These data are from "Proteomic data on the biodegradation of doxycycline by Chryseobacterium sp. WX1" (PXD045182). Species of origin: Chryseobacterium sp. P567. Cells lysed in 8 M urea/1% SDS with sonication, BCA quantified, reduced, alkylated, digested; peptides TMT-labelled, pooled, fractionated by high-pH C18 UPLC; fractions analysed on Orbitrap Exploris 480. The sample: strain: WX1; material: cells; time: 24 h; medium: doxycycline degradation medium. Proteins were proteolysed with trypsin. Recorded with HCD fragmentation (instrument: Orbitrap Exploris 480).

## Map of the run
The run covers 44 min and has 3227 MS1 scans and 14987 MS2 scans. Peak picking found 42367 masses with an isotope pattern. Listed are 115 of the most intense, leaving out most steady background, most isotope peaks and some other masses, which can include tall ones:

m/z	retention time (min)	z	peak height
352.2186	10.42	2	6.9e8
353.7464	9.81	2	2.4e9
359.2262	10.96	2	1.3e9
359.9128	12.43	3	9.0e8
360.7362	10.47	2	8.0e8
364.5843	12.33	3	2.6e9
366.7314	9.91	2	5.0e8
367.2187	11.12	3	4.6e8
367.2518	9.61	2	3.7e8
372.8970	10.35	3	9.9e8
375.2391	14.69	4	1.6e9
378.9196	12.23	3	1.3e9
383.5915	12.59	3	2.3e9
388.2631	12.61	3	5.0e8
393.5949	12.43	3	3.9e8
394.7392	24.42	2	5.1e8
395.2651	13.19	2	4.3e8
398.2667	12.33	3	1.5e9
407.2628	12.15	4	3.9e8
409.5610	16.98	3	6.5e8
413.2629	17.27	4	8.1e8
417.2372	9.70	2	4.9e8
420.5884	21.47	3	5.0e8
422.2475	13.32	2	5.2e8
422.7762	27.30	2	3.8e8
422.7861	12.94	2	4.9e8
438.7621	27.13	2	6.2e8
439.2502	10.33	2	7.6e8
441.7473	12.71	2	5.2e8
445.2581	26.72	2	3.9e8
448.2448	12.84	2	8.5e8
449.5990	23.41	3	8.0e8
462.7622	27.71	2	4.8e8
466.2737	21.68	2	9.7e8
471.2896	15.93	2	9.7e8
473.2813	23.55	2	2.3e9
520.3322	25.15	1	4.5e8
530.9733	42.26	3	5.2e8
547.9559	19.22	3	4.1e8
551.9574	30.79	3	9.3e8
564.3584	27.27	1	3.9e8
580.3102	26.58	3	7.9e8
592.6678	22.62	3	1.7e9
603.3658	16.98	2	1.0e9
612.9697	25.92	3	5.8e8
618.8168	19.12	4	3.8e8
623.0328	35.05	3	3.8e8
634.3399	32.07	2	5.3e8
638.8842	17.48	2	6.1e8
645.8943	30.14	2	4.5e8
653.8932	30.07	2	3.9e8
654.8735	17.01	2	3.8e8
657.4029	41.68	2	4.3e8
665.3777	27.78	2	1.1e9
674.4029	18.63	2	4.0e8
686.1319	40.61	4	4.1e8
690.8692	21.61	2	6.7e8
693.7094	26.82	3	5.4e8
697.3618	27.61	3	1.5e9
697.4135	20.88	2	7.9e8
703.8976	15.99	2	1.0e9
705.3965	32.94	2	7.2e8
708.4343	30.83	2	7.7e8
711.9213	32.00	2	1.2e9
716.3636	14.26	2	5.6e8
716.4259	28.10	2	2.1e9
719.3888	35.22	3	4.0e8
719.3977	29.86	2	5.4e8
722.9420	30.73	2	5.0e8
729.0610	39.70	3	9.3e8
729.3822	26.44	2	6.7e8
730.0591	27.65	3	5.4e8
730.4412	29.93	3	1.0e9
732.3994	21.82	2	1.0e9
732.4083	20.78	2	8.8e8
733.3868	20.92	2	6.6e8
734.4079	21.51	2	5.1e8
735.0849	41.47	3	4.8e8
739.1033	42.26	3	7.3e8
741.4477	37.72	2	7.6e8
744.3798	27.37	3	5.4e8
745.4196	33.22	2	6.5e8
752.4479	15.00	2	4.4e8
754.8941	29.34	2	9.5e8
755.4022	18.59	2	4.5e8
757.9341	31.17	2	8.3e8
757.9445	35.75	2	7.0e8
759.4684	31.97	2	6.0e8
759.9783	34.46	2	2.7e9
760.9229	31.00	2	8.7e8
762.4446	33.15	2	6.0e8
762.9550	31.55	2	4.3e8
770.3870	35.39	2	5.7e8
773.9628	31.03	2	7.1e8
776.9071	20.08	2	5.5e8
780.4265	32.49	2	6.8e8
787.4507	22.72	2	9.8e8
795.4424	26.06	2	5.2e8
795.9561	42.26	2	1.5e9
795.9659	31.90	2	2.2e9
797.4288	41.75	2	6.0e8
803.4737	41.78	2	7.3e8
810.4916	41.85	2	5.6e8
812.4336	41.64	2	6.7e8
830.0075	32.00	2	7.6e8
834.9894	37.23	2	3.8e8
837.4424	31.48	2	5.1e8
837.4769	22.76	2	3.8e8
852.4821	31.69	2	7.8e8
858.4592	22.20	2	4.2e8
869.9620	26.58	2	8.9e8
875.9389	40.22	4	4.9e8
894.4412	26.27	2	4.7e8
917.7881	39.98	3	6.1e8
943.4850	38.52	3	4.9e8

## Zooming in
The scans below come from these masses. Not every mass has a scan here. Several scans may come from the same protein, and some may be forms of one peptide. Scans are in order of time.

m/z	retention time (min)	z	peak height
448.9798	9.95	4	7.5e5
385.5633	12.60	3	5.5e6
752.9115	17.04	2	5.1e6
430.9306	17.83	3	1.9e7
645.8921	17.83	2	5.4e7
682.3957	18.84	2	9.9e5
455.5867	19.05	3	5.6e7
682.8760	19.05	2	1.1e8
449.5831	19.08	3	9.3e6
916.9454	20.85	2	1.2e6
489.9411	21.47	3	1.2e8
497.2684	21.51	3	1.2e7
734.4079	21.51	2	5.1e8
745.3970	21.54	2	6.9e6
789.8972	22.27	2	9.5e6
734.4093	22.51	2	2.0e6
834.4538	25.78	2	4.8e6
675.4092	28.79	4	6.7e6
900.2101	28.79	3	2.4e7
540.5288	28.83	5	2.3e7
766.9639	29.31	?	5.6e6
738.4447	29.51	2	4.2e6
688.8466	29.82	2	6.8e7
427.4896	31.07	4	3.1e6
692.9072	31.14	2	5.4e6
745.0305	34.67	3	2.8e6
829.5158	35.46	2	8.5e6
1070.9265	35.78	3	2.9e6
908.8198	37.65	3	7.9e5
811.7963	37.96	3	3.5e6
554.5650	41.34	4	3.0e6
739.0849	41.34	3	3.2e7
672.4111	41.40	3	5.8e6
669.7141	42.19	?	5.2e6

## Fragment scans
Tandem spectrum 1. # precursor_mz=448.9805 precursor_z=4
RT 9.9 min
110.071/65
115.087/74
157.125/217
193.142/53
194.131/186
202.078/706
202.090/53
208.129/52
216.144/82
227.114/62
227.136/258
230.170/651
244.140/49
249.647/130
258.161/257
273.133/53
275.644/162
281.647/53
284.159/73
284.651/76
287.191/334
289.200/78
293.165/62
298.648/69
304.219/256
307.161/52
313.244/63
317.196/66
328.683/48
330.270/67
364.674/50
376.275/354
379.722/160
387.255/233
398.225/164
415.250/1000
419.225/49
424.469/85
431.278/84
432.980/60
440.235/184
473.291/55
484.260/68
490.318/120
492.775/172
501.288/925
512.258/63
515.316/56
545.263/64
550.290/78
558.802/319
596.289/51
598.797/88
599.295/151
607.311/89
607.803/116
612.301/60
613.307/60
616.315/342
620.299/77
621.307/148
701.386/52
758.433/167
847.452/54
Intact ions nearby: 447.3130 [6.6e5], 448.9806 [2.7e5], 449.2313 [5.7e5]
Proposed peptide: [+229.1629]-GQM[+15.9949]DDSRPGNNK[+229.1629] 0.99
Source protein: Thioredoxin family protein (EG352_11390, A0A1Z3W4M0, Chryseobacterium indologenes)
Peak labels: 376.275 is y1, 490.318 is y2, 758.433 is y5, 379.722 is y5^2+, 501.288 is y7^2+, 558.802 is y8^2+, 616.315 is y9^2+, 287.191 is b1, 415.250 is b2, 473.291 is y2-NH3, 492.775 is y7-NH3^2+, 550.290 is y8-NH3^2+, 607.311 is y9-H2O^2+, 607.803 is y9-NH3^2+, 398.225 is b2-NH3, 545.263 is b3-NH3, 387.255 is a2, 432.980 is parent-CH4SO^4+, 216.144 is int. SR-CO, 244.140 is int. SR, 230.170 is whole tag

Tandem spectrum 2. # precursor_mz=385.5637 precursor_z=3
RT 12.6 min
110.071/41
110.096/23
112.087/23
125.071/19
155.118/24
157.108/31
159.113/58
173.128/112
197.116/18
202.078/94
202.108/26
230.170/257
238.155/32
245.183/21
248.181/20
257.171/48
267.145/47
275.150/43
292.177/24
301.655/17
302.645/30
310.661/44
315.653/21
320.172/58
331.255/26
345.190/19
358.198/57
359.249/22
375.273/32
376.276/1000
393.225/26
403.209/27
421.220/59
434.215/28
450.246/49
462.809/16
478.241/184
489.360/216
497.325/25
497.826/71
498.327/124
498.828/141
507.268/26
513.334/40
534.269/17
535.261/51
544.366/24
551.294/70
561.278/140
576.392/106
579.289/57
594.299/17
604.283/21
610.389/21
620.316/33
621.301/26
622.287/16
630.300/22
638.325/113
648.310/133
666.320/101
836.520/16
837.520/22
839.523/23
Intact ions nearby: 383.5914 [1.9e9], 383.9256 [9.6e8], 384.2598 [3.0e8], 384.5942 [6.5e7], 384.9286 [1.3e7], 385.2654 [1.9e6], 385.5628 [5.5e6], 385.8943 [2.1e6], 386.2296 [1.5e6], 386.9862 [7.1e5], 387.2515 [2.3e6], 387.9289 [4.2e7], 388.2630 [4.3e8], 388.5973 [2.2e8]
Proposed peptide: RYTGTSLK[+229.1629] 0.99
Source protein: Small ribosomal subunit protein bS18 (rpsR, A0A1Z3W0Y0, Chryseobacterium indologenes)
Peak labels: 376.276 is y1, 489.360 is y2, 245.183 is y2^2+, 576.392 is y3, 320.172 is b2, 421.220 is b3, 478.241 is b4, 579.289 is b5, 666.320 is b6, 359.249 is y1-NH3, 403.209 is b3-H2O, 202.108 is b3-H2O^2+, 561.278 is b5-H2O, 648.310 is b6-H2O, 292.177 is a2, 393.225 is a3, 450.246 is a4, 551.294 is a5, 638.325 is a6, 112.087 is imm. R-NH3, 230.170 is whole tag

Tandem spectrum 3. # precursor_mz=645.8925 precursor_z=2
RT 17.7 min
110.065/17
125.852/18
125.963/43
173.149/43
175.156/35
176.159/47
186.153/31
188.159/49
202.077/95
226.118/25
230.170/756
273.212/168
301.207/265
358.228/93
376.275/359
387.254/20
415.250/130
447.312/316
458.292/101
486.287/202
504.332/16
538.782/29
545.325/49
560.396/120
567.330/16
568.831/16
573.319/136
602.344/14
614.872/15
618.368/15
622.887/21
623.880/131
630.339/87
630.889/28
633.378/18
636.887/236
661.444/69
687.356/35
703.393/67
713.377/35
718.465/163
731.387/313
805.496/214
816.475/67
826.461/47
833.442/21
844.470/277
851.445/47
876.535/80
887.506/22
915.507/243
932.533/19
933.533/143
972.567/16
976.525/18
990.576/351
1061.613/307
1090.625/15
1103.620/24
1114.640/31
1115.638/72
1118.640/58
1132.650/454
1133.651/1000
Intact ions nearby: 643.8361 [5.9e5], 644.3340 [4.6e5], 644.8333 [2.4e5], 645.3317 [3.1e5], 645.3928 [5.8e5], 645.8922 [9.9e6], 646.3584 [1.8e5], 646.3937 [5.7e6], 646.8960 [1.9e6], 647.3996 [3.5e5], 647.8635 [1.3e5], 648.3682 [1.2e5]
Proposed peptide: [+229.1629]-AGGASGTIAK[+229.1629] 0.99
Source protein: TonB-dependent receptor (EU348_16360, A0A411DQR5, Chryseobacterium indologenes)
Peak labels: 376.275 is y1, 447.312 is y2, 560.396 is y3, 661.444 is y4, 718.465 is y5, 805.496 is y6, 876.535 is y7, 990.576 is y9, 301.207 is b1, 358.228 is b2, 415.250 is b3, 486.287 is b4, 573.319 is b5, 630.339 is b6, 731.387 is b7, 844.470 is b8, 915.507 is b9, 972.567 is y9-H2O, 713.377 is b7-H2O, 826.461 is b8-H2O, 273.212 is a1, 387.254 is a3, 458.292 is a4, 545.325 is a5, 602.344 is a6, 703.393 is a7, 816.475 is a8, 636.887 is parent-H2O^2+, 230.170 is whole tag

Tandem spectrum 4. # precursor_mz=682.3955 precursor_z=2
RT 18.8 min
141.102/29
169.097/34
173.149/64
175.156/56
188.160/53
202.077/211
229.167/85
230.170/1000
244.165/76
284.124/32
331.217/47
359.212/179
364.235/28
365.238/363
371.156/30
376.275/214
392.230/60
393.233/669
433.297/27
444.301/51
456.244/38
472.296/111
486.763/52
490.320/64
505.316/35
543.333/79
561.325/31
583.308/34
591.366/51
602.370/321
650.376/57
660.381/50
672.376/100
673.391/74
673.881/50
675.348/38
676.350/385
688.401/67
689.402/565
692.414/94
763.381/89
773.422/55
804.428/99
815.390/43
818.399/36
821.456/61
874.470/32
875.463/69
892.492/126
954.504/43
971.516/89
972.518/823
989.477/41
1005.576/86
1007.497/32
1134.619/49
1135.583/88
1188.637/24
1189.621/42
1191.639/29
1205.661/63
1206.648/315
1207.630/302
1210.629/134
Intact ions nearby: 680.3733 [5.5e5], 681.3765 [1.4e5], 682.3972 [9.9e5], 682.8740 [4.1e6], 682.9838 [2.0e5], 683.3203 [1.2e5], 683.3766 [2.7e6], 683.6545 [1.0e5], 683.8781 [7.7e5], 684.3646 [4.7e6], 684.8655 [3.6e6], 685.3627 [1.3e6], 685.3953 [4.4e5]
Proposed peptide: [+229.1629]-EIAQ[+0.9840]TTGGK[+229.1629] 0.99
Source protein: VWA domain-containing protein (EG352_09245, A0A1Z3W3G8, Chryseobacterium indologenes)
Peak labels: 376.275 is y1, 433.297 is y2, 490.320 is y3, 591.366 is y4, 692.414 is y5, 821.456 is y6, 892.492 is y7, 1005.576 is y8, 359.212 is b1, 472.296 is b2, 543.333 is b3, 672.376 is b4, 773.422 is b5, 874.470 is b6, 804.428 is y6-NH3, 875.463 is y7-NH3, 331.217 is a1, 444.301 is a2, 673.391 is parent-H2O^2+, 673.881 is parent-NH3^2+, 230.170 is whole tag

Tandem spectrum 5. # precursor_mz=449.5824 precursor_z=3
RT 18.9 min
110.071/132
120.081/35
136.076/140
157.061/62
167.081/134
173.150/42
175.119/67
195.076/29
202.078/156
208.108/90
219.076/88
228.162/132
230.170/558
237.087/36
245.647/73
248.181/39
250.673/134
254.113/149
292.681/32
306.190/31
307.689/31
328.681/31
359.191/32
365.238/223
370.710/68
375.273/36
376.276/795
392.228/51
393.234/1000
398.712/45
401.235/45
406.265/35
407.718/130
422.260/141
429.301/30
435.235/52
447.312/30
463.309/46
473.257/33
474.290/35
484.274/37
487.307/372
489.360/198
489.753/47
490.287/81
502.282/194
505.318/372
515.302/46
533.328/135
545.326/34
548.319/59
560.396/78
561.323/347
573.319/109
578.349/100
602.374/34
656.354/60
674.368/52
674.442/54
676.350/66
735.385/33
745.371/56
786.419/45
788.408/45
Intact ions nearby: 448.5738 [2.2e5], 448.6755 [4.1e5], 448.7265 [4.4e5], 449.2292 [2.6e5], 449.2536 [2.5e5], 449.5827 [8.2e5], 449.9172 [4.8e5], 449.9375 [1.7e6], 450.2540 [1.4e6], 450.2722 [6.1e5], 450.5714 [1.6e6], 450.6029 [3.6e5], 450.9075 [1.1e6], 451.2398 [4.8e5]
Proposed peptide: [+229.1629]-YPADS[-18.0106]PEK[+229.1629] 0.85
Source protein: Thioredoxin family protein (EG352_11390, A0A1Z3W4M0, Chryseobacterium indologenes)
Peak labels: 376.276 is y1, 505.318 is y2, 602.374 is y3, 786.419 is y5, 393.234 is b1, 490.287 is b2, 561.323 is b3, 676.350 is b4, 745.371 is b5, 487.307 is y2-H2O, 292.681 is y3-H2O^2+, 365.238 is a1, 533.328 is a3, 167.081 is int. S[-18.0106]P, 136.076 is imm. Y, 230.170 is whole tag

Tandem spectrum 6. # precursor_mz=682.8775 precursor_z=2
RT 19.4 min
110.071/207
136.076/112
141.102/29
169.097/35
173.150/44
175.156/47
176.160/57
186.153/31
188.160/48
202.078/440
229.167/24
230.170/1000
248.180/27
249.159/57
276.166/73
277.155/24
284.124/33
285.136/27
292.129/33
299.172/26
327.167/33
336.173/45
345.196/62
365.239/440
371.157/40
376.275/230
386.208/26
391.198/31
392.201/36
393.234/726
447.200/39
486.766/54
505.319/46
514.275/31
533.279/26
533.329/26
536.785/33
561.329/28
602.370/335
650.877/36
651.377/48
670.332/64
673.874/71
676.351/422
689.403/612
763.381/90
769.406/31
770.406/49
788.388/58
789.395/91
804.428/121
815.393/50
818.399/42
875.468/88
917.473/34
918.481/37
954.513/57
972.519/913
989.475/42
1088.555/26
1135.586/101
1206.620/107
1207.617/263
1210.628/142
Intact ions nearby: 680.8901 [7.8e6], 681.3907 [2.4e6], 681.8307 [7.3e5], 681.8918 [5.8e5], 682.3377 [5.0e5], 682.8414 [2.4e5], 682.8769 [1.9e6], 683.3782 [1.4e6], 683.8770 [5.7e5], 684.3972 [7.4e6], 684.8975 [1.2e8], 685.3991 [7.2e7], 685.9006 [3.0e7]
Against scan 5, the neutral mass is about 18.02 Da heavier. Recurring here: that scan's b1, b3, b4, y1, y2 and y3. Shifted by that mass: scan 5's b5 to 763.381, y5 to 804.428.
Proposed peptide: [+229.1629]-YPADSPEK[+229.1629] 0.99
Source protein: Thioredoxin family protein (EG352_11390, A0A1Z3W4M0, Chryseobacterium indologenes)
Peak labels: 376.275 is y1, 505.319 is y2, 602.370 is y3, 689.403 is y4, 804.428 is y5, 875.468 is y6, 972.519 is y7, 486.766 is y7^2+, 393.234 is b1, 561.329 is b3, 676.351 is b4, 763.381 is b5, 989.475 is b7, 954.513 is y7-H2O, 365.239 is a1, 533.329 is a3, 673.874 is parent-H2O^2+, 141.102 is int. PA-CO, 169.097 is int. PA, 284.124 is int. PAD, 371.157 is int. PADS, 136.076 is imm. Y, 230.170 is whole tag

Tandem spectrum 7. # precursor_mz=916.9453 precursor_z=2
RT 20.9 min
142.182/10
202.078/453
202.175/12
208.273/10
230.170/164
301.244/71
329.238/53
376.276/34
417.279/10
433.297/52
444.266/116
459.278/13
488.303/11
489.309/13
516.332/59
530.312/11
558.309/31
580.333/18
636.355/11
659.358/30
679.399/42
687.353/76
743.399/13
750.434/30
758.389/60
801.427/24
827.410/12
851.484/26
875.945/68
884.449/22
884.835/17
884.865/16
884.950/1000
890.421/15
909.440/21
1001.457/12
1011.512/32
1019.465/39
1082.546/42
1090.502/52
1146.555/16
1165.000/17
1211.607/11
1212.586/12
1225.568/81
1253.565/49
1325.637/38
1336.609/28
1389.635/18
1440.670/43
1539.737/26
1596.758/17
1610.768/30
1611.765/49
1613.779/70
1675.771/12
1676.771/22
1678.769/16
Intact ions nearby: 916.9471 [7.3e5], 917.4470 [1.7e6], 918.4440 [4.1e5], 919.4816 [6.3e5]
Proposed peptide: [+229.1629]-VDNEAC[+57.0215]TAYM[+15.9949]GK[+229.1629] 0.99
Source protein: 6-phosphogluconate dehydrogenase, decarboxylating (gndA, A0A411DHH8, Chryseobacterium indologenes)
Peak labels: 376.276 is y1, 433.297 is y2, 580.333 is y3, 743.399 is y4, 1146.555 is y8, 1389.635 is y10, 329.238 is b1, 444.266 is b2, 558.309 is b3, 687.353 is b4, 758.389 is b5, 1019.465 is b7, 1090.502 is b8, 1253.565 is b9, 516.332 is y3-CH4SO, 679.399 is y4-CH4SO, 750.434 is y5-CH4SO, 851.484 is y6-CH4SO, 1011.512 is y7-CH4SO, 1082.546 is y8-CH4SO, 1325.637 is y10-CH4SO, 1440.670 is y11-CH4SO, 1001.457 is b7-H2O, 1336.609 is b10-CH4SO, 301.244 is a1, 530.312 is a3, 659.358 is a4, 1225.568 is a9, 884.950 is parent-CH4SO^2+, 230.170 is whole tag

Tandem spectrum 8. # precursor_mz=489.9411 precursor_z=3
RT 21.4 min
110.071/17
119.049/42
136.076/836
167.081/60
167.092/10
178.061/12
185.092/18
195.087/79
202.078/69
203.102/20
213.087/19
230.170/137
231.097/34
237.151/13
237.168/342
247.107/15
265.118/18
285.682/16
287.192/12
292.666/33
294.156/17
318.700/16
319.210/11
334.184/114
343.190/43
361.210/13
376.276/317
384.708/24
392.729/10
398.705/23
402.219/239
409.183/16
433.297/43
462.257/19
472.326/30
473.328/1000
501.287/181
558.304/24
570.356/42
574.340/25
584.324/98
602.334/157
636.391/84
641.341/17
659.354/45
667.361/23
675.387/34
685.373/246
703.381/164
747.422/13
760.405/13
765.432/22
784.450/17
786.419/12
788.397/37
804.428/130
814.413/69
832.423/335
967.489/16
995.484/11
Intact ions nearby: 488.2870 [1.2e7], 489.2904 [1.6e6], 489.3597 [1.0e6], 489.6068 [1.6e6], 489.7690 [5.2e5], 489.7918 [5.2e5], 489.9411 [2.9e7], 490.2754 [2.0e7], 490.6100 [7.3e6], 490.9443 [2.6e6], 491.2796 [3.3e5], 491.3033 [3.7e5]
Proposed peptide: [+229.1629]-GDVTTEYPK[+229.1629] 0.99
Source protein: Biopolymer transporter ExbD (EU348_01920, A0A411DHY3, Chryseobacterium indologenes)
Peak labels: 376.276 is y1, 473.328 is y2, 237.168 is y2^2+, 636.391 is y3, 318.700 is y3^2+, 765.432 is y4, 287.192 is b1, 402.219 is b2, 501.287 is b3, 602.334 is b4, 703.381 is b5, 832.423 is b6, 995.484 is b7, 747.422 is y4-H2O, 584.324 is b4-H2O, 685.373 is b5-H2O, 814.413 is b6-H2O, 574.340 is a4, 675.387 is a5, 804.428 is a6, 967.489 is a7, 185.092 is int. TT-H2O, 203.102 is int. TT, 213.087 is int. TE-H2O, 231.097 is int. TE, 136.076 is imm. Y, 230.170 is whole tag

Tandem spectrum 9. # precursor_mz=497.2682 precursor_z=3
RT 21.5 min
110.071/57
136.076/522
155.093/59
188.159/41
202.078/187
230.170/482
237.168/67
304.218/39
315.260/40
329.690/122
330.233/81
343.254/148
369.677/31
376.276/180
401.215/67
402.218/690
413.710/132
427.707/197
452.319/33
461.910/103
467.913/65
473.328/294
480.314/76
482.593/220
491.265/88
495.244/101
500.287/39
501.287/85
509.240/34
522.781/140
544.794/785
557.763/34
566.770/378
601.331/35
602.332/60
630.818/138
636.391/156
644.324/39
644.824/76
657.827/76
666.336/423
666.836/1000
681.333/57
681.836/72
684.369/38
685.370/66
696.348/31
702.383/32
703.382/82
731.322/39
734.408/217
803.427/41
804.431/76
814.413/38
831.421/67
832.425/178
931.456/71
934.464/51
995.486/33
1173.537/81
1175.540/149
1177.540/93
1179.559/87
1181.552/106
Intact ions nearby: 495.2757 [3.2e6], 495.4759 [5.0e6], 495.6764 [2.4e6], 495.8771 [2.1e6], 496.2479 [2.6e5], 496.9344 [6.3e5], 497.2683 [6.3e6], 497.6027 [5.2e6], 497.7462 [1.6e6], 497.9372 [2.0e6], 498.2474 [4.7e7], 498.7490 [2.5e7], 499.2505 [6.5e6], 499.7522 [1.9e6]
Relative to scan 8, this peptide measures about 21.98 Da heavier. The peaks in common include that scan's b2, b3, b4, b5, y1, y2, y2^2+ and y3.
Proposed peptide: [+229.1629]-GDVTTEYPK[+229.1629] + a sodium ion in place of a proton (+21.982 Da) (site open) 0.90
Source protein: Biopolymer transporter ExbD (EU348_01920, A0A411DHY3, Chryseobacterium indologenes)
Peak labels: 376.276 is y1, 473.328 is y2, 237.168 is y2^2+, 636.391 is y3, 544.794 is y7^2+, 402.218 is b2, 501.287 is b3, 602.332 is b4, 703.382 is b5, 685.370 is b5-H2O, 491.265 is parent-H2O^3+, 136.076 is imm. Y, 230.170 is whole tag

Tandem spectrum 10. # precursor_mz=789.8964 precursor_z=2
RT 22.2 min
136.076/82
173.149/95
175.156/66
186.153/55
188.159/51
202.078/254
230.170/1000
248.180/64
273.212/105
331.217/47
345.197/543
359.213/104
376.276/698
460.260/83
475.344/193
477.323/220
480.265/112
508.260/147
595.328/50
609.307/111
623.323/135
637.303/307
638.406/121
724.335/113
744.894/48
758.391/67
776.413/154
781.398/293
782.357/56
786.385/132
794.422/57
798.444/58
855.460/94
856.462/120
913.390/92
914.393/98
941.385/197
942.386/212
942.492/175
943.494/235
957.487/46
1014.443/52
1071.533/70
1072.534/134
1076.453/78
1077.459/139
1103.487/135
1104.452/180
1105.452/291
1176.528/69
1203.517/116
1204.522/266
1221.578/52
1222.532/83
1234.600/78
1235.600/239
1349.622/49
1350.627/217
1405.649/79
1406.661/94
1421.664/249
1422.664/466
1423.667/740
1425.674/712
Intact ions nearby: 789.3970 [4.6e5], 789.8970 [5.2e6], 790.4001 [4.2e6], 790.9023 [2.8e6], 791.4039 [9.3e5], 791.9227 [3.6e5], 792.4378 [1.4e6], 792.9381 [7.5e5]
Proposed peptide: [+229.1629]-DYESGC[+57.0215]YVK[+229.1629] 0.99
Source protein: aldehyde dehydrogenase (NAD(+)) (EU348_22115, A0A411DTN4, Chryseobacterium indologenes)
Peak labels: 376.276 is y1, 475.344 is y2, 638.406 is y3, 798.444 is y4, 855.460 is y5, 942.492 is y6, 1071.533 is y7, 1234.600 is y8, 345.197 is b1, 508.260 is b2, 637.303 is b3, 724.335 is b4, 941.385 is b6, 1104.452 is b7, 1203.517 is b8, 480.265 is a2, 609.307 is a3, 913.390 is a6, 1076.453 is a7, 136.076 is imm. Y, 230.170 is whole tag, 914.393 is a6 isotope, 942.386 is b6 isotope

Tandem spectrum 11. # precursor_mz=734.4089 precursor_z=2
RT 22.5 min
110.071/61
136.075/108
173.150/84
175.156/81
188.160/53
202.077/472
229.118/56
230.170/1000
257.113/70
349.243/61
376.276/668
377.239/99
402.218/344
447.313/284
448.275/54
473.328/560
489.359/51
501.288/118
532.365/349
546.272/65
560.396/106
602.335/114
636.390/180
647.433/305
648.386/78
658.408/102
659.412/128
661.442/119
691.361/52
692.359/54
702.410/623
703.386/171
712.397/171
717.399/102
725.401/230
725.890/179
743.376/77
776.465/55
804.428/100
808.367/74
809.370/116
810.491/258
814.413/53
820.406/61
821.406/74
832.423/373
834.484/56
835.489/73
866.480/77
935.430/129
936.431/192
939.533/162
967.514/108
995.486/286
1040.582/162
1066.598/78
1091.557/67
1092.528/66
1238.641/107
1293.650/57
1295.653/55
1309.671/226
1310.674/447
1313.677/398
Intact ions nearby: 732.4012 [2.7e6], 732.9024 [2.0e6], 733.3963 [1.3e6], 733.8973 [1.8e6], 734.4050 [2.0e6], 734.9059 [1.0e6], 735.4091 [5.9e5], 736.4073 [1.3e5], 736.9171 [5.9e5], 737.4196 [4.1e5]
Same neutral mass as scan 8, in a different charge state. The peaks in common include that scan's b3, b4, b5, b6, b7, y1, y2 and y3.
Proposed peptide: [+229.1629]-GDVTTEYPK[+229.1629] 0.99
Source protein: Biopolymer transporter ExbD (EU348_01920, A0A411DHY3, Chryseobacterium indologenes)
Peak labels: 376.276 is y1, 473.328 is y2, 636.390 is y3, 866.480 is y5, 1066.598 is y7, 402.218 is b2, 501.288 is b3, 602.335 is b4, 703.386 is b5, 832.423 is b6, 995.486 is b7, 814.413 is b6-H2O, 804.428 is a6, 725.401 is parent-H2O^2+, 725.890 is parent-NH3^2+, 136.075 is imm. Y, 230.170 is whole tag

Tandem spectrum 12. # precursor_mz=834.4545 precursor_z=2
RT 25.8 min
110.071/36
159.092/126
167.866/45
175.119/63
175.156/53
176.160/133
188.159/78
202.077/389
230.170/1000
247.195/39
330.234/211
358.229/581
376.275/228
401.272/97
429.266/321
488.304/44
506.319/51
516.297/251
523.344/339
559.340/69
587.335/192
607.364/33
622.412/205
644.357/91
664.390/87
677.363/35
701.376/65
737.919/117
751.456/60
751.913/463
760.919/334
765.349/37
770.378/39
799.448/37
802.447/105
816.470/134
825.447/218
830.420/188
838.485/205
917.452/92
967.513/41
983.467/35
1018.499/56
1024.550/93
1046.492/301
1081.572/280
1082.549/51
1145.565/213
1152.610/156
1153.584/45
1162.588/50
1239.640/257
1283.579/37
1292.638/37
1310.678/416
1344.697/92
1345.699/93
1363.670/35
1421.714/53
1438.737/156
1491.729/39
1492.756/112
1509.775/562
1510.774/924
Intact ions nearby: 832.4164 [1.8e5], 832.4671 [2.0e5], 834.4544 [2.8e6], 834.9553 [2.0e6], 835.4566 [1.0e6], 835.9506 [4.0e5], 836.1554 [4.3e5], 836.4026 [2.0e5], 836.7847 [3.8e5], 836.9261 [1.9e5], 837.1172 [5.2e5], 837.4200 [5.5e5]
Proposed peptide: [+229.1629]-QASAGGESEVK[+229.1629]F 0.99
Source protein: Small ribosomal subunit protein bS18 (rpsR, A0A1Z3W0Y0, Chryseobacterium indologenes)
Peak labels: 523.344 is y2, 622.412 is y3, 751.456 is y4, 838.485 is y5, 1024.550 is y7, 1081.572 is y8, 1152.610 is y9, 1239.640 is y10, 1310.678 is y11, 358.229 is b1, 429.266 is b2, 516.297 is b3, 587.335 is b4, 644.357 is b5, 701.376 is b6, 830.420 is b7, 917.452 is b8, 1046.492 is b9, 1145.565 is b10, 751.913 is b11^2+, 506.319 is y2-NH3, 330.234 is a1, 401.272 is a2, 488.304 is a3, 559.340 is a4, 1018.499 is a9, 825.447 is parent-H2O^2+, 230.170 is whole tag

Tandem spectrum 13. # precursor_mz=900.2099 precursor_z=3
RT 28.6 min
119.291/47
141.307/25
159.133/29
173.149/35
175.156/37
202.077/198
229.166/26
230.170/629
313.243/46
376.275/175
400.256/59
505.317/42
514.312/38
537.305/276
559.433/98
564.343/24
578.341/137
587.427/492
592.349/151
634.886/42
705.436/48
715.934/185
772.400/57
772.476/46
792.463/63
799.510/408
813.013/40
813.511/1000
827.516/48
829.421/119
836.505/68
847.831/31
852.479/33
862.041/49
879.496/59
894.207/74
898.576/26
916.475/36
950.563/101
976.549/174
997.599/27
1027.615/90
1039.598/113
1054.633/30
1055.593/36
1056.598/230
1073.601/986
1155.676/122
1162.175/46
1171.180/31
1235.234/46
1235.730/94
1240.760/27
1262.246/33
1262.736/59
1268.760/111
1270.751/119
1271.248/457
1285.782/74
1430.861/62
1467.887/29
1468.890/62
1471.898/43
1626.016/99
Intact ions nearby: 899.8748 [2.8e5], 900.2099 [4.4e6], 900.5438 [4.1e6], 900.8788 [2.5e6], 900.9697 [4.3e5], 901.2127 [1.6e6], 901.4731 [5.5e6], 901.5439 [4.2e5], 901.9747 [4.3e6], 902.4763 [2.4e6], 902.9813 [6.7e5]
Proposed peptide: [+229.1629]-K[+229.1629]PDVEQIK[+229.1629]PPSSISEK[+229.1629] 0.99
Source protein: Biopolymer transporter ExbD (EU348_01920, A0A411DHY3, Chryseobacterium indologenes)
Peak labels: 376.275 is y1, 505.317 is y2, 592.349 is y3, 705.436 is y4, 792.463 is y5, 879.496 is y6, 976.549 is y7, 1073.601 is y8, 537.305 is y8^2+, 1430.861 is y9, 715.934 is y9^2+, 772.476 is y10^2+, 836.505 is y11^2+, 950.563 is y13^2+, 1056.598 is y15^2+, 587.427 is b1, 799.510 is b3, 400.256 is b3^2+, 898.576 is b4, 1027.615 is b5, 514.312 is b5^2+, 1155.676 is b6, 578.341 is b6^2+, 1268.760 is b7, 634.886 is b7^2+, 1626.016 is b8, 813.511 is b8^2+, 862.041 is b9^2+, 997.599 is b12^2+, 1162.175 is b15^2+, 1055.593 is y8-H2O, 559.433 is a1, 1240.760 is a7, 894.207 is parent-H2O^3+, 230.170 is whole tag

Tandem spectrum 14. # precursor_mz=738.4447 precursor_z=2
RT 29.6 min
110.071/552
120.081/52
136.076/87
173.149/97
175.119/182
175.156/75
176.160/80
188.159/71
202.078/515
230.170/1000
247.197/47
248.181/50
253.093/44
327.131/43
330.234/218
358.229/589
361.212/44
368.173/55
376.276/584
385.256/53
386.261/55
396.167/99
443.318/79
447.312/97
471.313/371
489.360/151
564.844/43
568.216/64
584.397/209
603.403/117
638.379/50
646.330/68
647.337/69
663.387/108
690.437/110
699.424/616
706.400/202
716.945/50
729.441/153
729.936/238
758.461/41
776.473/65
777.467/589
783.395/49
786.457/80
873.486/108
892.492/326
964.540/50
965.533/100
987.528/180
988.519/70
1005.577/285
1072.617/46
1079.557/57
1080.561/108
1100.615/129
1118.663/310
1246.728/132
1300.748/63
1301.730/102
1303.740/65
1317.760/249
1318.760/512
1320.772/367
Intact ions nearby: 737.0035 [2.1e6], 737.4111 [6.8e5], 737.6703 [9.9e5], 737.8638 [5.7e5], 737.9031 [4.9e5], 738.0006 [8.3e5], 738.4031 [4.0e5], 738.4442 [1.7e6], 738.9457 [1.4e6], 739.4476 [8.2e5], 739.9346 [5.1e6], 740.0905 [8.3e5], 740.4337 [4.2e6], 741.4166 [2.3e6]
Proposed peptide: [+229.1629]-QLLDSSNLK[+229.1629] 0.99
Source protein: TonB-dependent receptor (EU348_16360, A0A411DQR5, Chryseobacterium indologenes)
Peak labels: 376.276 is y1, 489.360 is y2, 603.403 is y3, 690.437 is y4, 777.467 is y5, 892.492 is y6, 1005.577 is y7, 1118.663 is y8, 358.229 is b1, 471.313 is b2, 584.397 is b3, 699.424 is b4, 786.457 is b5, 873.486 is b6, 987.528 is b7, 1100.615 is b8, 330.234 is a1, 443.318 is a2, 758.461 is a5, 1072.617 is a8, 729.441 is parent-H2O^2+, 729.936 is parent-NH3^2+, 230.170 is whole tag

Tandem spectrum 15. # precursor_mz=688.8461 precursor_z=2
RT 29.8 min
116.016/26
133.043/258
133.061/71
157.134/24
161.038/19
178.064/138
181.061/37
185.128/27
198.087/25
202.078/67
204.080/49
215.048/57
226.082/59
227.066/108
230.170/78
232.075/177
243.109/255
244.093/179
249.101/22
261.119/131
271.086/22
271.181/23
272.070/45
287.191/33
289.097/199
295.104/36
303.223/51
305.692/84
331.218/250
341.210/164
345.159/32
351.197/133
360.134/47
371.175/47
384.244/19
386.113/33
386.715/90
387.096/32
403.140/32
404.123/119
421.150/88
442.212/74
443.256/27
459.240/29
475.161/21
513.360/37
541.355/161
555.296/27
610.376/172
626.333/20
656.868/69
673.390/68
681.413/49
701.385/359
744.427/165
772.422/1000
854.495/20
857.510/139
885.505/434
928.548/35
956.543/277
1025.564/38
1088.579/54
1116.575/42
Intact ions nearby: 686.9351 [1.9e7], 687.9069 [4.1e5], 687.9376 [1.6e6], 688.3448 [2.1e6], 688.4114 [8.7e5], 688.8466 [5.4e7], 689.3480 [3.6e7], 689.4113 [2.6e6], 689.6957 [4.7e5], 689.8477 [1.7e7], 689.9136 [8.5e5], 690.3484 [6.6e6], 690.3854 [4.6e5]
Proposed peptide: [+229.1629]-TPLC[+57.0215]AIAC[+57.0215]QN 0.99
Source protein: aldehyde dehydrogenase (NAD(+)) (EU348_22115, A0A411DTN4, Chryseobacterium indologenes)
Peak labels: 133.061 is y1, 261.119 is y2, 421.150 is y3, 331.218 is b1, 541.355 is b3, 701.385 is b4, 772.422 is b5, 885.505 is b6, 956.543 is b7, 1116.575 is b8, 243.109 is y2-H2O, 244.093 is y2-NH3, 403.140 is y3-H2O, 404.123 is y3-NH3, 475.161 is y4-NH3, 303.223 is a1, 513.360 is a3, 673.390 is a4, 744.427 is a5, 857.510 is a6, 928.548 is a7, 1088.579 is a8, 157.134 is int. AI-CO, 185.128 is int. AI, 204.080 is int. C[+57.0215]A-CO, 232.075 is int. C[+57.0215]A, 289.097 is int. C[+57.0215]Q, 345.159 is int. LC[+57.0215]A, 360.134 is int. AC[+57.0215]Q, 371.175 is int. PLC[+57.0215], 442.212 is int. PLC[+57.0215]A, 555.296 is int. PLC[+57.0215]AI, 626.333 is int. PLC[+57.0215]AIA, 133.043 is imm. C(cam), 230.170 is whole tag

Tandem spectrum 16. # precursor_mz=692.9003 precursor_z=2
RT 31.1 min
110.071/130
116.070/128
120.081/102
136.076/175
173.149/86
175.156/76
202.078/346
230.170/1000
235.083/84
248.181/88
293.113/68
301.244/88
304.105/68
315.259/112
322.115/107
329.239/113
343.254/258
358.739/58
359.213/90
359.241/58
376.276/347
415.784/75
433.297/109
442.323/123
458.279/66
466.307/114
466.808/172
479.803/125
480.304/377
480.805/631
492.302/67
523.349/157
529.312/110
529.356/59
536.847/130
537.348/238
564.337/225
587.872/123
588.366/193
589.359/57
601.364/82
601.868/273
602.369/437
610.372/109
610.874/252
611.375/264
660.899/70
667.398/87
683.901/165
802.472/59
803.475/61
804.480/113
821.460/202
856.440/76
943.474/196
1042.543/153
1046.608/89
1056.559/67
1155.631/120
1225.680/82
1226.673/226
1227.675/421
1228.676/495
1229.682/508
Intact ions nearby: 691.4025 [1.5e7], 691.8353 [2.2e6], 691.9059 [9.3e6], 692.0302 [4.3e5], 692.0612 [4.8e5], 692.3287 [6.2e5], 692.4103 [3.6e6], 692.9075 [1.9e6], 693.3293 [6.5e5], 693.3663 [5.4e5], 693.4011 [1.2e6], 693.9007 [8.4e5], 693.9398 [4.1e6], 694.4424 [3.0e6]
Proposed peptide: [+229.1629]-LVSYEMGK[+229.1629] 0.98
Source protein: aldehyde dehydrogenase (NAD(+)) (EU348_22115, A0A411DTN4, Chryseobacterium indologenes)
Peak labels: 376.276 is y1, 433.297 is y2, 564.337 is y3, 856.440 is y5, 943.474 is y6, 1042.543 is y7, 343.254 is b1, 442.323 is b2, 529.356 is b3, 821.460 is b5, 315.259 is a1, 136.076 is imm. Y, 230.170 is whole tag

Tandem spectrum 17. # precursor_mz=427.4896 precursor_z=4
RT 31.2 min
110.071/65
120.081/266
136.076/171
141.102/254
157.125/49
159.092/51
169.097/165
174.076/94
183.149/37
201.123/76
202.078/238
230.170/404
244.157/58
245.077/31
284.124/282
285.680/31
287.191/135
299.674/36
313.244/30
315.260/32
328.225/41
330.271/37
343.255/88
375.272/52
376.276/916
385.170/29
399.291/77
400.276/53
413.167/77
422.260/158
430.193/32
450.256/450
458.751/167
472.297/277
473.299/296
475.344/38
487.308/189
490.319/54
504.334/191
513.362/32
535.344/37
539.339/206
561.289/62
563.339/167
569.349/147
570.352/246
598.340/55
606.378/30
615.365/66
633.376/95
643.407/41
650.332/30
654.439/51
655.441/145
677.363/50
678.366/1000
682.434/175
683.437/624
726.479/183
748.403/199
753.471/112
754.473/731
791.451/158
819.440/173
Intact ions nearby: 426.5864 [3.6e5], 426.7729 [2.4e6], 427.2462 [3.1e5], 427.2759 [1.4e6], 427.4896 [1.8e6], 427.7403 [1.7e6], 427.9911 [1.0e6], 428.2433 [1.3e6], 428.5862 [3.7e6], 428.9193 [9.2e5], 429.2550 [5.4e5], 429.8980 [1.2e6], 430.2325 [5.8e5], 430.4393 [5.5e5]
Proposed peptide: [+229.1629]-GYLDLPADEQK[+229.1629] 0.99
Source protein: Biopolymer transporter ExbD (EU348_01920, A0A411DHY3, Chryseobacterium indologenes)
Peak labels: 376.276 is y1, 504.334 is y2, 633.376 is y3, 748.403 is y4, 819.440 is y5, 458.751 is y6^2+, 287.191 is b1, 450.256 is b2, 563.339 is b3, 678.366 is b4, 791.451 is b5, 487.308 is y2-NH3, 244.157 is y2-NH3^2+, 615.365 is y3-H2O, 422.260 is a2, 535.344 is a3, 141.102 is int. PA-CO, 169.097 is int. PA, 245.077 is int. DE, 284.124 is int. PAD, 413.167 is int. PADE, 136.076 is imm. Y, 230.170 is whole tag

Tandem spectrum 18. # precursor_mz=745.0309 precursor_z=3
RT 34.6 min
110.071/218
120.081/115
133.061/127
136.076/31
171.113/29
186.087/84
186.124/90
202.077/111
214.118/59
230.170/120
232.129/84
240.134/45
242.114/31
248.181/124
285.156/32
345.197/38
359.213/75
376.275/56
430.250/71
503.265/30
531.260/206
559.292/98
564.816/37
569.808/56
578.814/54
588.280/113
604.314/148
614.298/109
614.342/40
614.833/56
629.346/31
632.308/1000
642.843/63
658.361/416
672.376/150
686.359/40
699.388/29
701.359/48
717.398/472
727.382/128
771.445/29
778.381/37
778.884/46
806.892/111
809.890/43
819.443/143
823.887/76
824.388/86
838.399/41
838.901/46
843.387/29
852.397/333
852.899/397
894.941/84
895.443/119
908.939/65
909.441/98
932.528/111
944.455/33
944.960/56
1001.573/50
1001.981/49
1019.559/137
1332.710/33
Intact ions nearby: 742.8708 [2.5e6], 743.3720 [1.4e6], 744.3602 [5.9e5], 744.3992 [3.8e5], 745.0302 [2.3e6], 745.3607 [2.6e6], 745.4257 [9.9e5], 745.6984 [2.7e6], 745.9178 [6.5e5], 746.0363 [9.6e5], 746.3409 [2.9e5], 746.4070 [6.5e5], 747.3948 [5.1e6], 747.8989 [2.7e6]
Proposed peptide: [+229.1629]-EAELFLSHAGSDC[+57.0215]GIANVN 0.99
Source protein: aldehyde dehydrogenase (NAD(+)) (EU348_22115, A0A411DTN4, Chryseobacterium indologenes)
Peak labels: 133.061 is y1, 232.129 is y2, 359.213 is b1, 430.250 is b2, 559.292 is b3, 672.376 is b4, 819.443 is b5, 932.528 is b6, 1019.559 is b7, 578.814 is b8^2+, 642.843 is b10^2+, 686.359 is b11^2+, 823.887 is b13^2+, 852.397 is b14^2+, 908.939 is b15^2+, 944.455 is b16^2+, 214.118 is y2-H2O, 569.808 is b8-H2O^2+, 843.387 is b14-H2O^2+, 285.156 is int. ANV, 110.071 is imm. H, 120.081 is imm. F, 230.170 is whole tag, 824.388 is b13^2+ isotope, 852.899 is b14^2+ isotope, 909.441 is b15^2+ isotope, 944.960 is b16^2+ isotope

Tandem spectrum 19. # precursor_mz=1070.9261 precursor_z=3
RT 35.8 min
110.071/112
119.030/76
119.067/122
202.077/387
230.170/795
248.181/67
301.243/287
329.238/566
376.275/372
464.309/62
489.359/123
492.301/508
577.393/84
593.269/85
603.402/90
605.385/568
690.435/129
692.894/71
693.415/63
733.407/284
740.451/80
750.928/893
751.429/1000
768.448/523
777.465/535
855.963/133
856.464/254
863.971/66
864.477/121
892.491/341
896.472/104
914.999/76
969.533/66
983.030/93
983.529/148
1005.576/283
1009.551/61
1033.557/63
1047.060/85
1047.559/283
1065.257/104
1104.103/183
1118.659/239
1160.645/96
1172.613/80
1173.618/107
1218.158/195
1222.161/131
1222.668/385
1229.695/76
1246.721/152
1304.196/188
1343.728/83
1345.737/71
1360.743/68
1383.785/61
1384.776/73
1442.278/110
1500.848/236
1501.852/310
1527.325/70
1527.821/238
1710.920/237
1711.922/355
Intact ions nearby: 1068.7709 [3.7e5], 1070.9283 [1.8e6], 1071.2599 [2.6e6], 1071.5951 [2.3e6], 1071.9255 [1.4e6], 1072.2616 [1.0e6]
Relative to scan 14, the neutral mass is about 1734.88 Da heavier. Recurring here: scan 14's y1, y2, y3, y4, y5, y6, y7 and y8.
Proposed peptide: [+229.1629]-VYLYPYK[+229.1629]DPETHQLLDSSNLK[+229.1629] 0.99
Source protein: TonB-dependent receptor (EU348_16360, A0A411DQR5, Chryseobacterium indologenes)
Peak labels: 376.275 is y1, 489.359 is y2, 603.402 is y3, 690.435 is y4, 777.465 is y5, 892.491 is y6, 1005.576 is y7, 1118.659 is y8, 1246.721 is y9, 1383.785 is y10, 1710.920 is y13, 855.963 is y13^2+, 1222.161 is y17^2+, 329.238 is b1, 492.301 is b2, 605.385 is b3, 768.448 is b4, 693.415 is b7^2+, 1500.848 is b8, 750.928 is b8^2+, 863.971 is b10^2+, 983.030 is b12^2+, 1047.060 is b13^2+, 1229.695 is y9-NH3, 301.243 is a1, 464.309 is a2, 577.393 is a3, 740.451 is a4, 1065.257 is parent-NH3^3+, 593.269 is int. PETHQ, 733.407 is int. PYK[+229.1629]D, 110.071 is imm. H, 230.170 is whole tag, 751.429 is b8^2+ isotope, 856.464 is y13^2+ isotope, 864.477 is b10^2+ isotope, 983.529 is b12^2+ isotope, 1384.776 is y10 isotope, 1501.852 is b8 isotope, 1711.922 is y13 isotope

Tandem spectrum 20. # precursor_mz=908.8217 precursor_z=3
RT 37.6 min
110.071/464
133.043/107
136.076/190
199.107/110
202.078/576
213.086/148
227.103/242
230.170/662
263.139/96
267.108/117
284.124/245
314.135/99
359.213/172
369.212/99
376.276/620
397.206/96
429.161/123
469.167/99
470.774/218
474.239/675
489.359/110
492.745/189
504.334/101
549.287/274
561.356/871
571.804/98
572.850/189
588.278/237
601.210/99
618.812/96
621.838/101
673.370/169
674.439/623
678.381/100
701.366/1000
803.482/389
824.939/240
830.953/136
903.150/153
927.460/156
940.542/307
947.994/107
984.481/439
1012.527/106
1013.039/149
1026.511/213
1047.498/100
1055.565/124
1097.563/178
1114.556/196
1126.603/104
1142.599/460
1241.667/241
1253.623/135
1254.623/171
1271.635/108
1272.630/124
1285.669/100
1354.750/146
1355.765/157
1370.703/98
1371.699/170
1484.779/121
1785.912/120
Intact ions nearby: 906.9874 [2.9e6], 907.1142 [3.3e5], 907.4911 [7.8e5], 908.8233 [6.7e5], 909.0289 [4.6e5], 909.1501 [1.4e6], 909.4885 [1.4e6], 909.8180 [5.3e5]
Proposed peptide: [+229.1629]-EN[+0.9840]NLPEGISSVLVSDHEIGQK[+229.1629] 0.95
Source protein: aldehyde dehydrogenase (NAD(+)) (EU348_22115, A0A411DTN4, Chryseobacterium indologenes)
Peak labels: 376.276 is y1, 504.334 is y2, 561.356 is y3, 674.439 is y4, 803.482 is y5, 940.542 is y6, 470.774 is y6^2+, 1055.565 is y7, 1142.599 is y8, 571.804 is y8^2+, 1241.667 is y9, 1354.750 is y10, 359.213 is b1, 474.239 is b2, 588.278 is b3, 701.366 is b4, 927.460 is b6, 984.481 is b7, 1097.563 is b8, 1271.635 is b10, 1370.703 is b11, 1253.623 is b10-H2O, 673.370 is a4, 903.150 is parent-NH3^3+, 199.107 is int. PE-CO, 227.103 is int. PE, 267.108 is int. HE, 284.124 is int. PEG, 397.206 is int. LPEG, 469.167 is int. SDHE, 110.071 is imm. H, 230.170 is whole tag, 1254.623 is b10-H2O isotope, 1272.630 is b10 isotope, 1355.765 is y10 isotope

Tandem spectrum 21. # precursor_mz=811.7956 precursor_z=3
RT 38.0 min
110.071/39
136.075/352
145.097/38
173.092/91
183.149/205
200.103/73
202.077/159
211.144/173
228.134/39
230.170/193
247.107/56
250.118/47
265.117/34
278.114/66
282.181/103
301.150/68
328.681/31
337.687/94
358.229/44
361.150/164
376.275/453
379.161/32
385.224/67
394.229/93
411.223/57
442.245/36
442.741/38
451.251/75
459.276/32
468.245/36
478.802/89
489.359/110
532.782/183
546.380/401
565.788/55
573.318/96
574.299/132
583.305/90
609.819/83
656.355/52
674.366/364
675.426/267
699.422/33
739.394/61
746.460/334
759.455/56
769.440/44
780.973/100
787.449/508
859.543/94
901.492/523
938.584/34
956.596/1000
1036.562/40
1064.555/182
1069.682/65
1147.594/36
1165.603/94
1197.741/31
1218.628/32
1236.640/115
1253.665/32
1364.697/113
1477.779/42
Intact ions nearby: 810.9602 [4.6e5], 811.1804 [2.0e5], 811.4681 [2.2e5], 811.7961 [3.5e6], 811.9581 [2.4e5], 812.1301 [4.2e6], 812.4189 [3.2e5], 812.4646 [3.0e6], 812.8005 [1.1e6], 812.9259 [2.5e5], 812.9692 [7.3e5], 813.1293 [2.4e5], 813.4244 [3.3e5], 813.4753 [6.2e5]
Proposed peptide: [+229.1629]-QTNTINYTAQLPLAQ[+0.9840]GIK[+229.1629] 0.99
Source protein: aldehyde dehydrogenase (NAD(+)) (EU348_22115, A0A411DTN4, Chryseobacterium indologenes)
Peak labels: 376.275 is y1, 489.359 is y2, 546.380 is y3, 675.426 is y4, 746.460 is y5, 859.543 is y6, 956.596 is y7, 478.802 is y7^2+, 1069.682 is y8, 1197.741 is y9, 358.229 is b1, 459.276 is b2, 573.318 is b3, 674.366 is b4, 787.449 is b5, 901.492 is b6, 1064.555 is b7, 1165.603 is b8, 1236.640 is b9, 1364.697 is b10, 1477.779 is b11, 442.245 is b2-NH3, 656.355 is b4-H2O, 769.440 is b5-H2O, 1147.594 is b8-H2O, 1218.628 is b9-H2O, 759.455 is a5, 1036.562 is a7, 145.097 is int. TA-CO, 173.092 is int. TA, 183.149 is int. LP-CO, 200.103 is int. AQ, 211.144 is int. LP, 228.134 is int. IN, 247.107 is int. YT-H2O, 250.118 is int. NY-CO, 265.117 is int. YT, 278.114 is int. NY, 282.181 is int. PLA, 301.150 is int. TAQ, 361.150 is int. NYT-H2O, 379.161 is int. NYT, 411.223 is int. PLAQ[+0.9840], 468.245 is int. PLAQ[+0.9840]G, 136.075 is imm. Y, 230.170 is whole tag

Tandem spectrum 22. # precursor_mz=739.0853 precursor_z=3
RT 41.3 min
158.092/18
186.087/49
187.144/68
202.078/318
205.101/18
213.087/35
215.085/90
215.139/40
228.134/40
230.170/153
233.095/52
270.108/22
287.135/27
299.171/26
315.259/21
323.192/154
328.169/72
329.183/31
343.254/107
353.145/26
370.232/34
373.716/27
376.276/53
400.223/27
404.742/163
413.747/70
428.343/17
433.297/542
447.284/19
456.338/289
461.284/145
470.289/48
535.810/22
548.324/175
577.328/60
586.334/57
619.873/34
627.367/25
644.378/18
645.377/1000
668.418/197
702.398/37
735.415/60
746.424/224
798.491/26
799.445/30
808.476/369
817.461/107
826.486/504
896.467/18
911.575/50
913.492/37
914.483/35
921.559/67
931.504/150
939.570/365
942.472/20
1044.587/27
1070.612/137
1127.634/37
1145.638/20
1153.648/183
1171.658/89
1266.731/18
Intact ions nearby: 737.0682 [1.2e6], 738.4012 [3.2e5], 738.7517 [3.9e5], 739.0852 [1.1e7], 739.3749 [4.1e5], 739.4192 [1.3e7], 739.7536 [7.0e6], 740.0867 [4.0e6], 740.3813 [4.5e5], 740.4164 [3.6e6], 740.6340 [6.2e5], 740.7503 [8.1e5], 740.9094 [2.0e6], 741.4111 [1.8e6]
Proposed peptide: [+229.1629]-LLPDASLMTINATPDGK[+229.1629] 0.99
Source protein: Biopolymer transporter ExbD (EU348_01920, A0A411DHY3, Chryseobacterium indologenes)
Peak labels: 376.276 is y1, 433.297 is y2, 548.324 is y3, 645.377 is y4, 323.192 is y4^2+, 746.424 is y5, 373.716 is y5^2+, 817.461 is y6, 931.504 is y7, 1044.587 is y8, 1145.638 is y9, 343.254 is b1, 456.338 is b2, 668.418 is b4, 826.486 is b6, 939.570 is b7, 1070.612 is b8, 1171.658 is b9, 627.367 is y4-H2O, 799.445 is y6-H2O, 913.492 is y7-H2O, 914.483 is y7-NH3, 1127.634 is y9-H2O, 808.476 is b6-H2O, 921.559 is b7-H2O, 1153.648 is b9-H2O, 1266.731 is b10-H2O, 315.259 is a1, 428.343 is a2, 798.491 is a6, 911.575 is a7, 158.092 is int. NA-CO, 186.087 is int. NA, 187.144 is int. TI-CO, 205.101 is int. MT-CO, 213.087 is int. PD, 215.085 is int. MT-H2O, 215.139 is int. TI, 228.134 is int. IN, 233.095 is int. MT, 270.108 is int. PDG, 287.135 is int. NAT, 299.171 is int. INA, 329.183 is int. TIN, 230.170 is whole tag

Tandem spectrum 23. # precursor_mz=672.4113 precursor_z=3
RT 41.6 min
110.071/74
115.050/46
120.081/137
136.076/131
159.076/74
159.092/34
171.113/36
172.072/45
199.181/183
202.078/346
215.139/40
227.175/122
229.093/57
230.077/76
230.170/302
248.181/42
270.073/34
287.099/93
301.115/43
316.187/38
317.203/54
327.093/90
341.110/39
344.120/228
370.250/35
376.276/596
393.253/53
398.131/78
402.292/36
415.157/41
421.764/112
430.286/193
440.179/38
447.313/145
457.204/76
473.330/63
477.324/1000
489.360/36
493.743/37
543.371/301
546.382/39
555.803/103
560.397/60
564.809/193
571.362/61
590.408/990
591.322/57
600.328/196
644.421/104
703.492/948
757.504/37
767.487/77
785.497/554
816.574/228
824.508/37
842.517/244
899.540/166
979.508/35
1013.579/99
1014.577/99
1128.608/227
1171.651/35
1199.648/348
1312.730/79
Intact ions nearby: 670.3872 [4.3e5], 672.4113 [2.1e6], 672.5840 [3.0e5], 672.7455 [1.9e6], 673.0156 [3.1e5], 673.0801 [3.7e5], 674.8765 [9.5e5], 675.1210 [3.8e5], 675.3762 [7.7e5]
Proposed peptide: [+229.1629]-SILELGGNN[+0.9840]AIIITK[+229.1629] 0.70; else [+229.1629]-SILELGGN[+0.9840]NAIIITK[+229.1629] 0.25
Positional isomers that this scan does not fully resolve.
Source protein: aldehyde dehydrogenase (NAD(+)) (EU348_22115, A0A411DTN4, Chryseobacterium indologenes)
Peak labels (top candidate): 376.276 is y1, 477.324 is y2, 590.408 is y3, 703.492 is y4, 816.574 is y5, 317.203 is b1, 430.286 is b2, 543.371 is b3, 785.497 is b5, 842.517 is b6, 899.540 is b7, 1013.579 is b8, 1128.608 is b9, 1199.648 is b10, 1312.730 is b11, 767.487 is b5-H2O, 824.508 is b6-H2O, 402.292 is a2, 757.504 is a5, 1171.651 is a10, 115.050 is int. GG, 171.113 is int. LG, 172.072 is int. GN, 199.181 is int. IL-CO, 215.139 is int. IT, 227.175 is int. IL, 229.093 is int. GGN, 230.077 is int. NN[+0.9840], 287.099 is int. GNN[+0.9840], 301.115 is int. NN[+0.9840]A, 344.120 is int. GGNN[+0.9840], 230.170 is whole tag, 1014.577 is b8 isotope

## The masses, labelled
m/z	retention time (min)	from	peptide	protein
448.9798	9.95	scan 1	[+229.1629]-GQM[+15.9949]DDSRPGNNK[+229.1629]	Thioredoxin family protein (A0A1Z3W4M0)
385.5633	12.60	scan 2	RYTGTSLK[+229.1629]	rpsR
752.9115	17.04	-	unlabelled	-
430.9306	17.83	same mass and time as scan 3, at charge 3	[+229.1629]-AGGASGTIAK[+229.1629]	TonB-dependent receptor (A0A411DQR5)
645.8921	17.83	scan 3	[+229.1629]-AGGASGTIAK[+229.1629]	TonB-dependent receptor (A0A411DQR5)
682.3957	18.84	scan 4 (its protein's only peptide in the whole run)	[+229.1629]-EIAQ[+0.9840]TTGGK[+229.1629]	VWA domain-containing protein (A0A1Z3W3G8) (rests on one peptide)
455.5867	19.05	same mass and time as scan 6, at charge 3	[+229.1629]-YPADSPEK[+229.1629]	Thioredoxin family protein (A0A1Z3W4M0)
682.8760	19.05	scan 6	[+229.1629]-YPADSPEK[+229.1629]	Thioredoxin family protein (A0A1Z3W4M0)
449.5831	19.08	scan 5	[+229.1629]-YPADS[-18.0106]PEK[+229.1629]	Thioredoxin family protein (A0A1Z3W4M0)
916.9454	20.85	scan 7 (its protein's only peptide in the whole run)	[+229.1629]-VDNEAC[+57.0215]TAYM[+15.9949]GK[+229.1629]	gndA (rests on one peptide)
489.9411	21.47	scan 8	[+229.1629]-GDVTTEYPK[+229.1629]	Biopolymer transporter ExbD (A0A411DHY3)
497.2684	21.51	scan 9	[+229.1629]-GDVTTEYPK[+229.1629] + a sodium ion in place of a proton (+21.982 Da) (site open)	Biopolymer transporter ExbD (A0A411DHY3)
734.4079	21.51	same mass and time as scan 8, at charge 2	[+229.1629]-GDVTTEYPK[+229.1629]	Biopolymer transporter ExbD (A0A411DHY3)
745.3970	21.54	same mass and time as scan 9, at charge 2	[+229.1629]-GDVTTEYPK[+229.1629] and a sodium ion in place of a proton (+21.982 Da), position not fixed by the fragments	Biopolymer transporter ExbD (A0A411DHY3)
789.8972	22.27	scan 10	[+229.1629]-DYESGC[+57.0215]YVK[+229.1629]	aldehyde dehydrogenase (NAD(+)) (A0A411DTN4)
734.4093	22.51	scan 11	[+229.1629]-GDVTTEYPK[+229.1629]	Biopolymer transporter ExbD (A0A411DHY3)
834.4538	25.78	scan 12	[+229.1629]-QASAGGESEVK[+229.1629]F	rpsR
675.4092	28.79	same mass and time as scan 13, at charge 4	[+229.1629]-K[+229.1629]PDVEQIK[+229.1629]PPSSISEK[+229.1629]	Biopolymer transporter ExbD (A0A411DHY3)
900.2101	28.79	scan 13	[+229.1629]-K[+229.1629]PDVEQIK[+229.1629]PPSSISEK[+229.1629]	Biopolymer transporter ExbD (A0A411DHY3)
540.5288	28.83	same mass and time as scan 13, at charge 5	[+229.1629]-K[+229.1629]PDVEQIK[+229.1629]PPSSISEK[+229.1629]	Biopolymer transporter ExbD (A0A411DHY3)
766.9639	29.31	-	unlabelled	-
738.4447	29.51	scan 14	[+229.1629]-QLLDSSNLK[+229.1629]	TonB-dependent receptor (A0A411DQR5)
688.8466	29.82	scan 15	[+229.1629]-TPLC[+57.0215]AIAC[+57.0215]QN	aldehyde dehydrogenase (NAD(+)) (A0A411DTN4)
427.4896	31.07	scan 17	[+229.1629]-GYLDLPADEQK[+229.1629]	Biopolymer transporter ExbD (A0A411DHY3)
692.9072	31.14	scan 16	[+229.1629]-LVSYEMGK[+229.1629]	aldehyde dehydrogenase (NAD(+)) (A0A411DTN4)
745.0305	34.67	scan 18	[+229.1629]-EAELFLSHAGSDC[+57.0215]GIANVN	aldehyde dehydrogenase (NAD(+)) (A0A411DTN4)
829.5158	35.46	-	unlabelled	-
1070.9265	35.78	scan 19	[+229.1629]-VYLYPYK[+229.1629]DPETHQLLDSSNLK[+229.1629]	TonB-dependent receptor (A0A411DQR5)
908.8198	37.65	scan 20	[+229.1629]-EN[+0.9840]NLPEGISSVLVSDHEIGQK[+229.1629]	aldehyde dehydrogenase (NAD(+)) (A0A411DTN4)
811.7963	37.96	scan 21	[+229.1629]-QTNTINYTAQLPLAQ[+0.9840]GIK[+229.1629]	aldehyde dehydrogenase (NAD(+)) (A0A411DTN4)
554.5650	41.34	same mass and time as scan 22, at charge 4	[+229.1629]-LLPDASLMTINATPDGK[+229.1629]	Biopolymer transporter ExbD (A0A411DHY3)
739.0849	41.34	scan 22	[+229.1629]-LLPDASLMTINATPDGK[+229.1629]	Biopolymer transporter ExbD (A0A411DHY3)
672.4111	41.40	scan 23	[+229.1629]-SILELGGNN[+0.9840]AIIITK[+229.1629] (site uncertain)	aldehyde dehydrogenase (NAD(+)) (A0A411DTN4)
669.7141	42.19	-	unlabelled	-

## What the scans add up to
- Scans 1, 5 and 6: 2 peptides of Thioredoxin family protein (EG352_11390, A0A1Z3W4M0, Chryseobacterium indologenes). These scans cover residues 84-91 and 138-149 of its 184 residues.
- Scans 2 and 12: 2 peptides of Small ribosomal subunit protein bS18 (rpsR, A0A1Z3W0Y0, Chryseobacterium indologenes). These scans cover residues 9-20 and 67-74 of its 100 residues.
- Scans 3, 14 and 19: 3 peptides of TonB-dependent receptor (EU348_16360, A0A411DQR5, Chryseobacterium indologenes). These scans cover residues 40-49 and 378-398 of its 475 residues.
- Scans 8, 9, 11, 13, 17 and 22: 4 peptides of Biopolymer transporter ExbD (EU348_01920, A0A411DHY3, Chryseobacterium indologenes). These scans cover residues 37-69, 119-129 and 166-174 of its 202 residues.
- Scans 10, 15, 16, 18, 20, 21 and 23: 7 peptides of aldehyde dehydrogenase (NAD(+)) (EU348_22115, A0A411DTN4, Chryseobacterium indologenes). These scans cover residues 104-111, 196-205, 213-233, 266-280, 379-387, 442-460 and 496-513 of its 516 residues.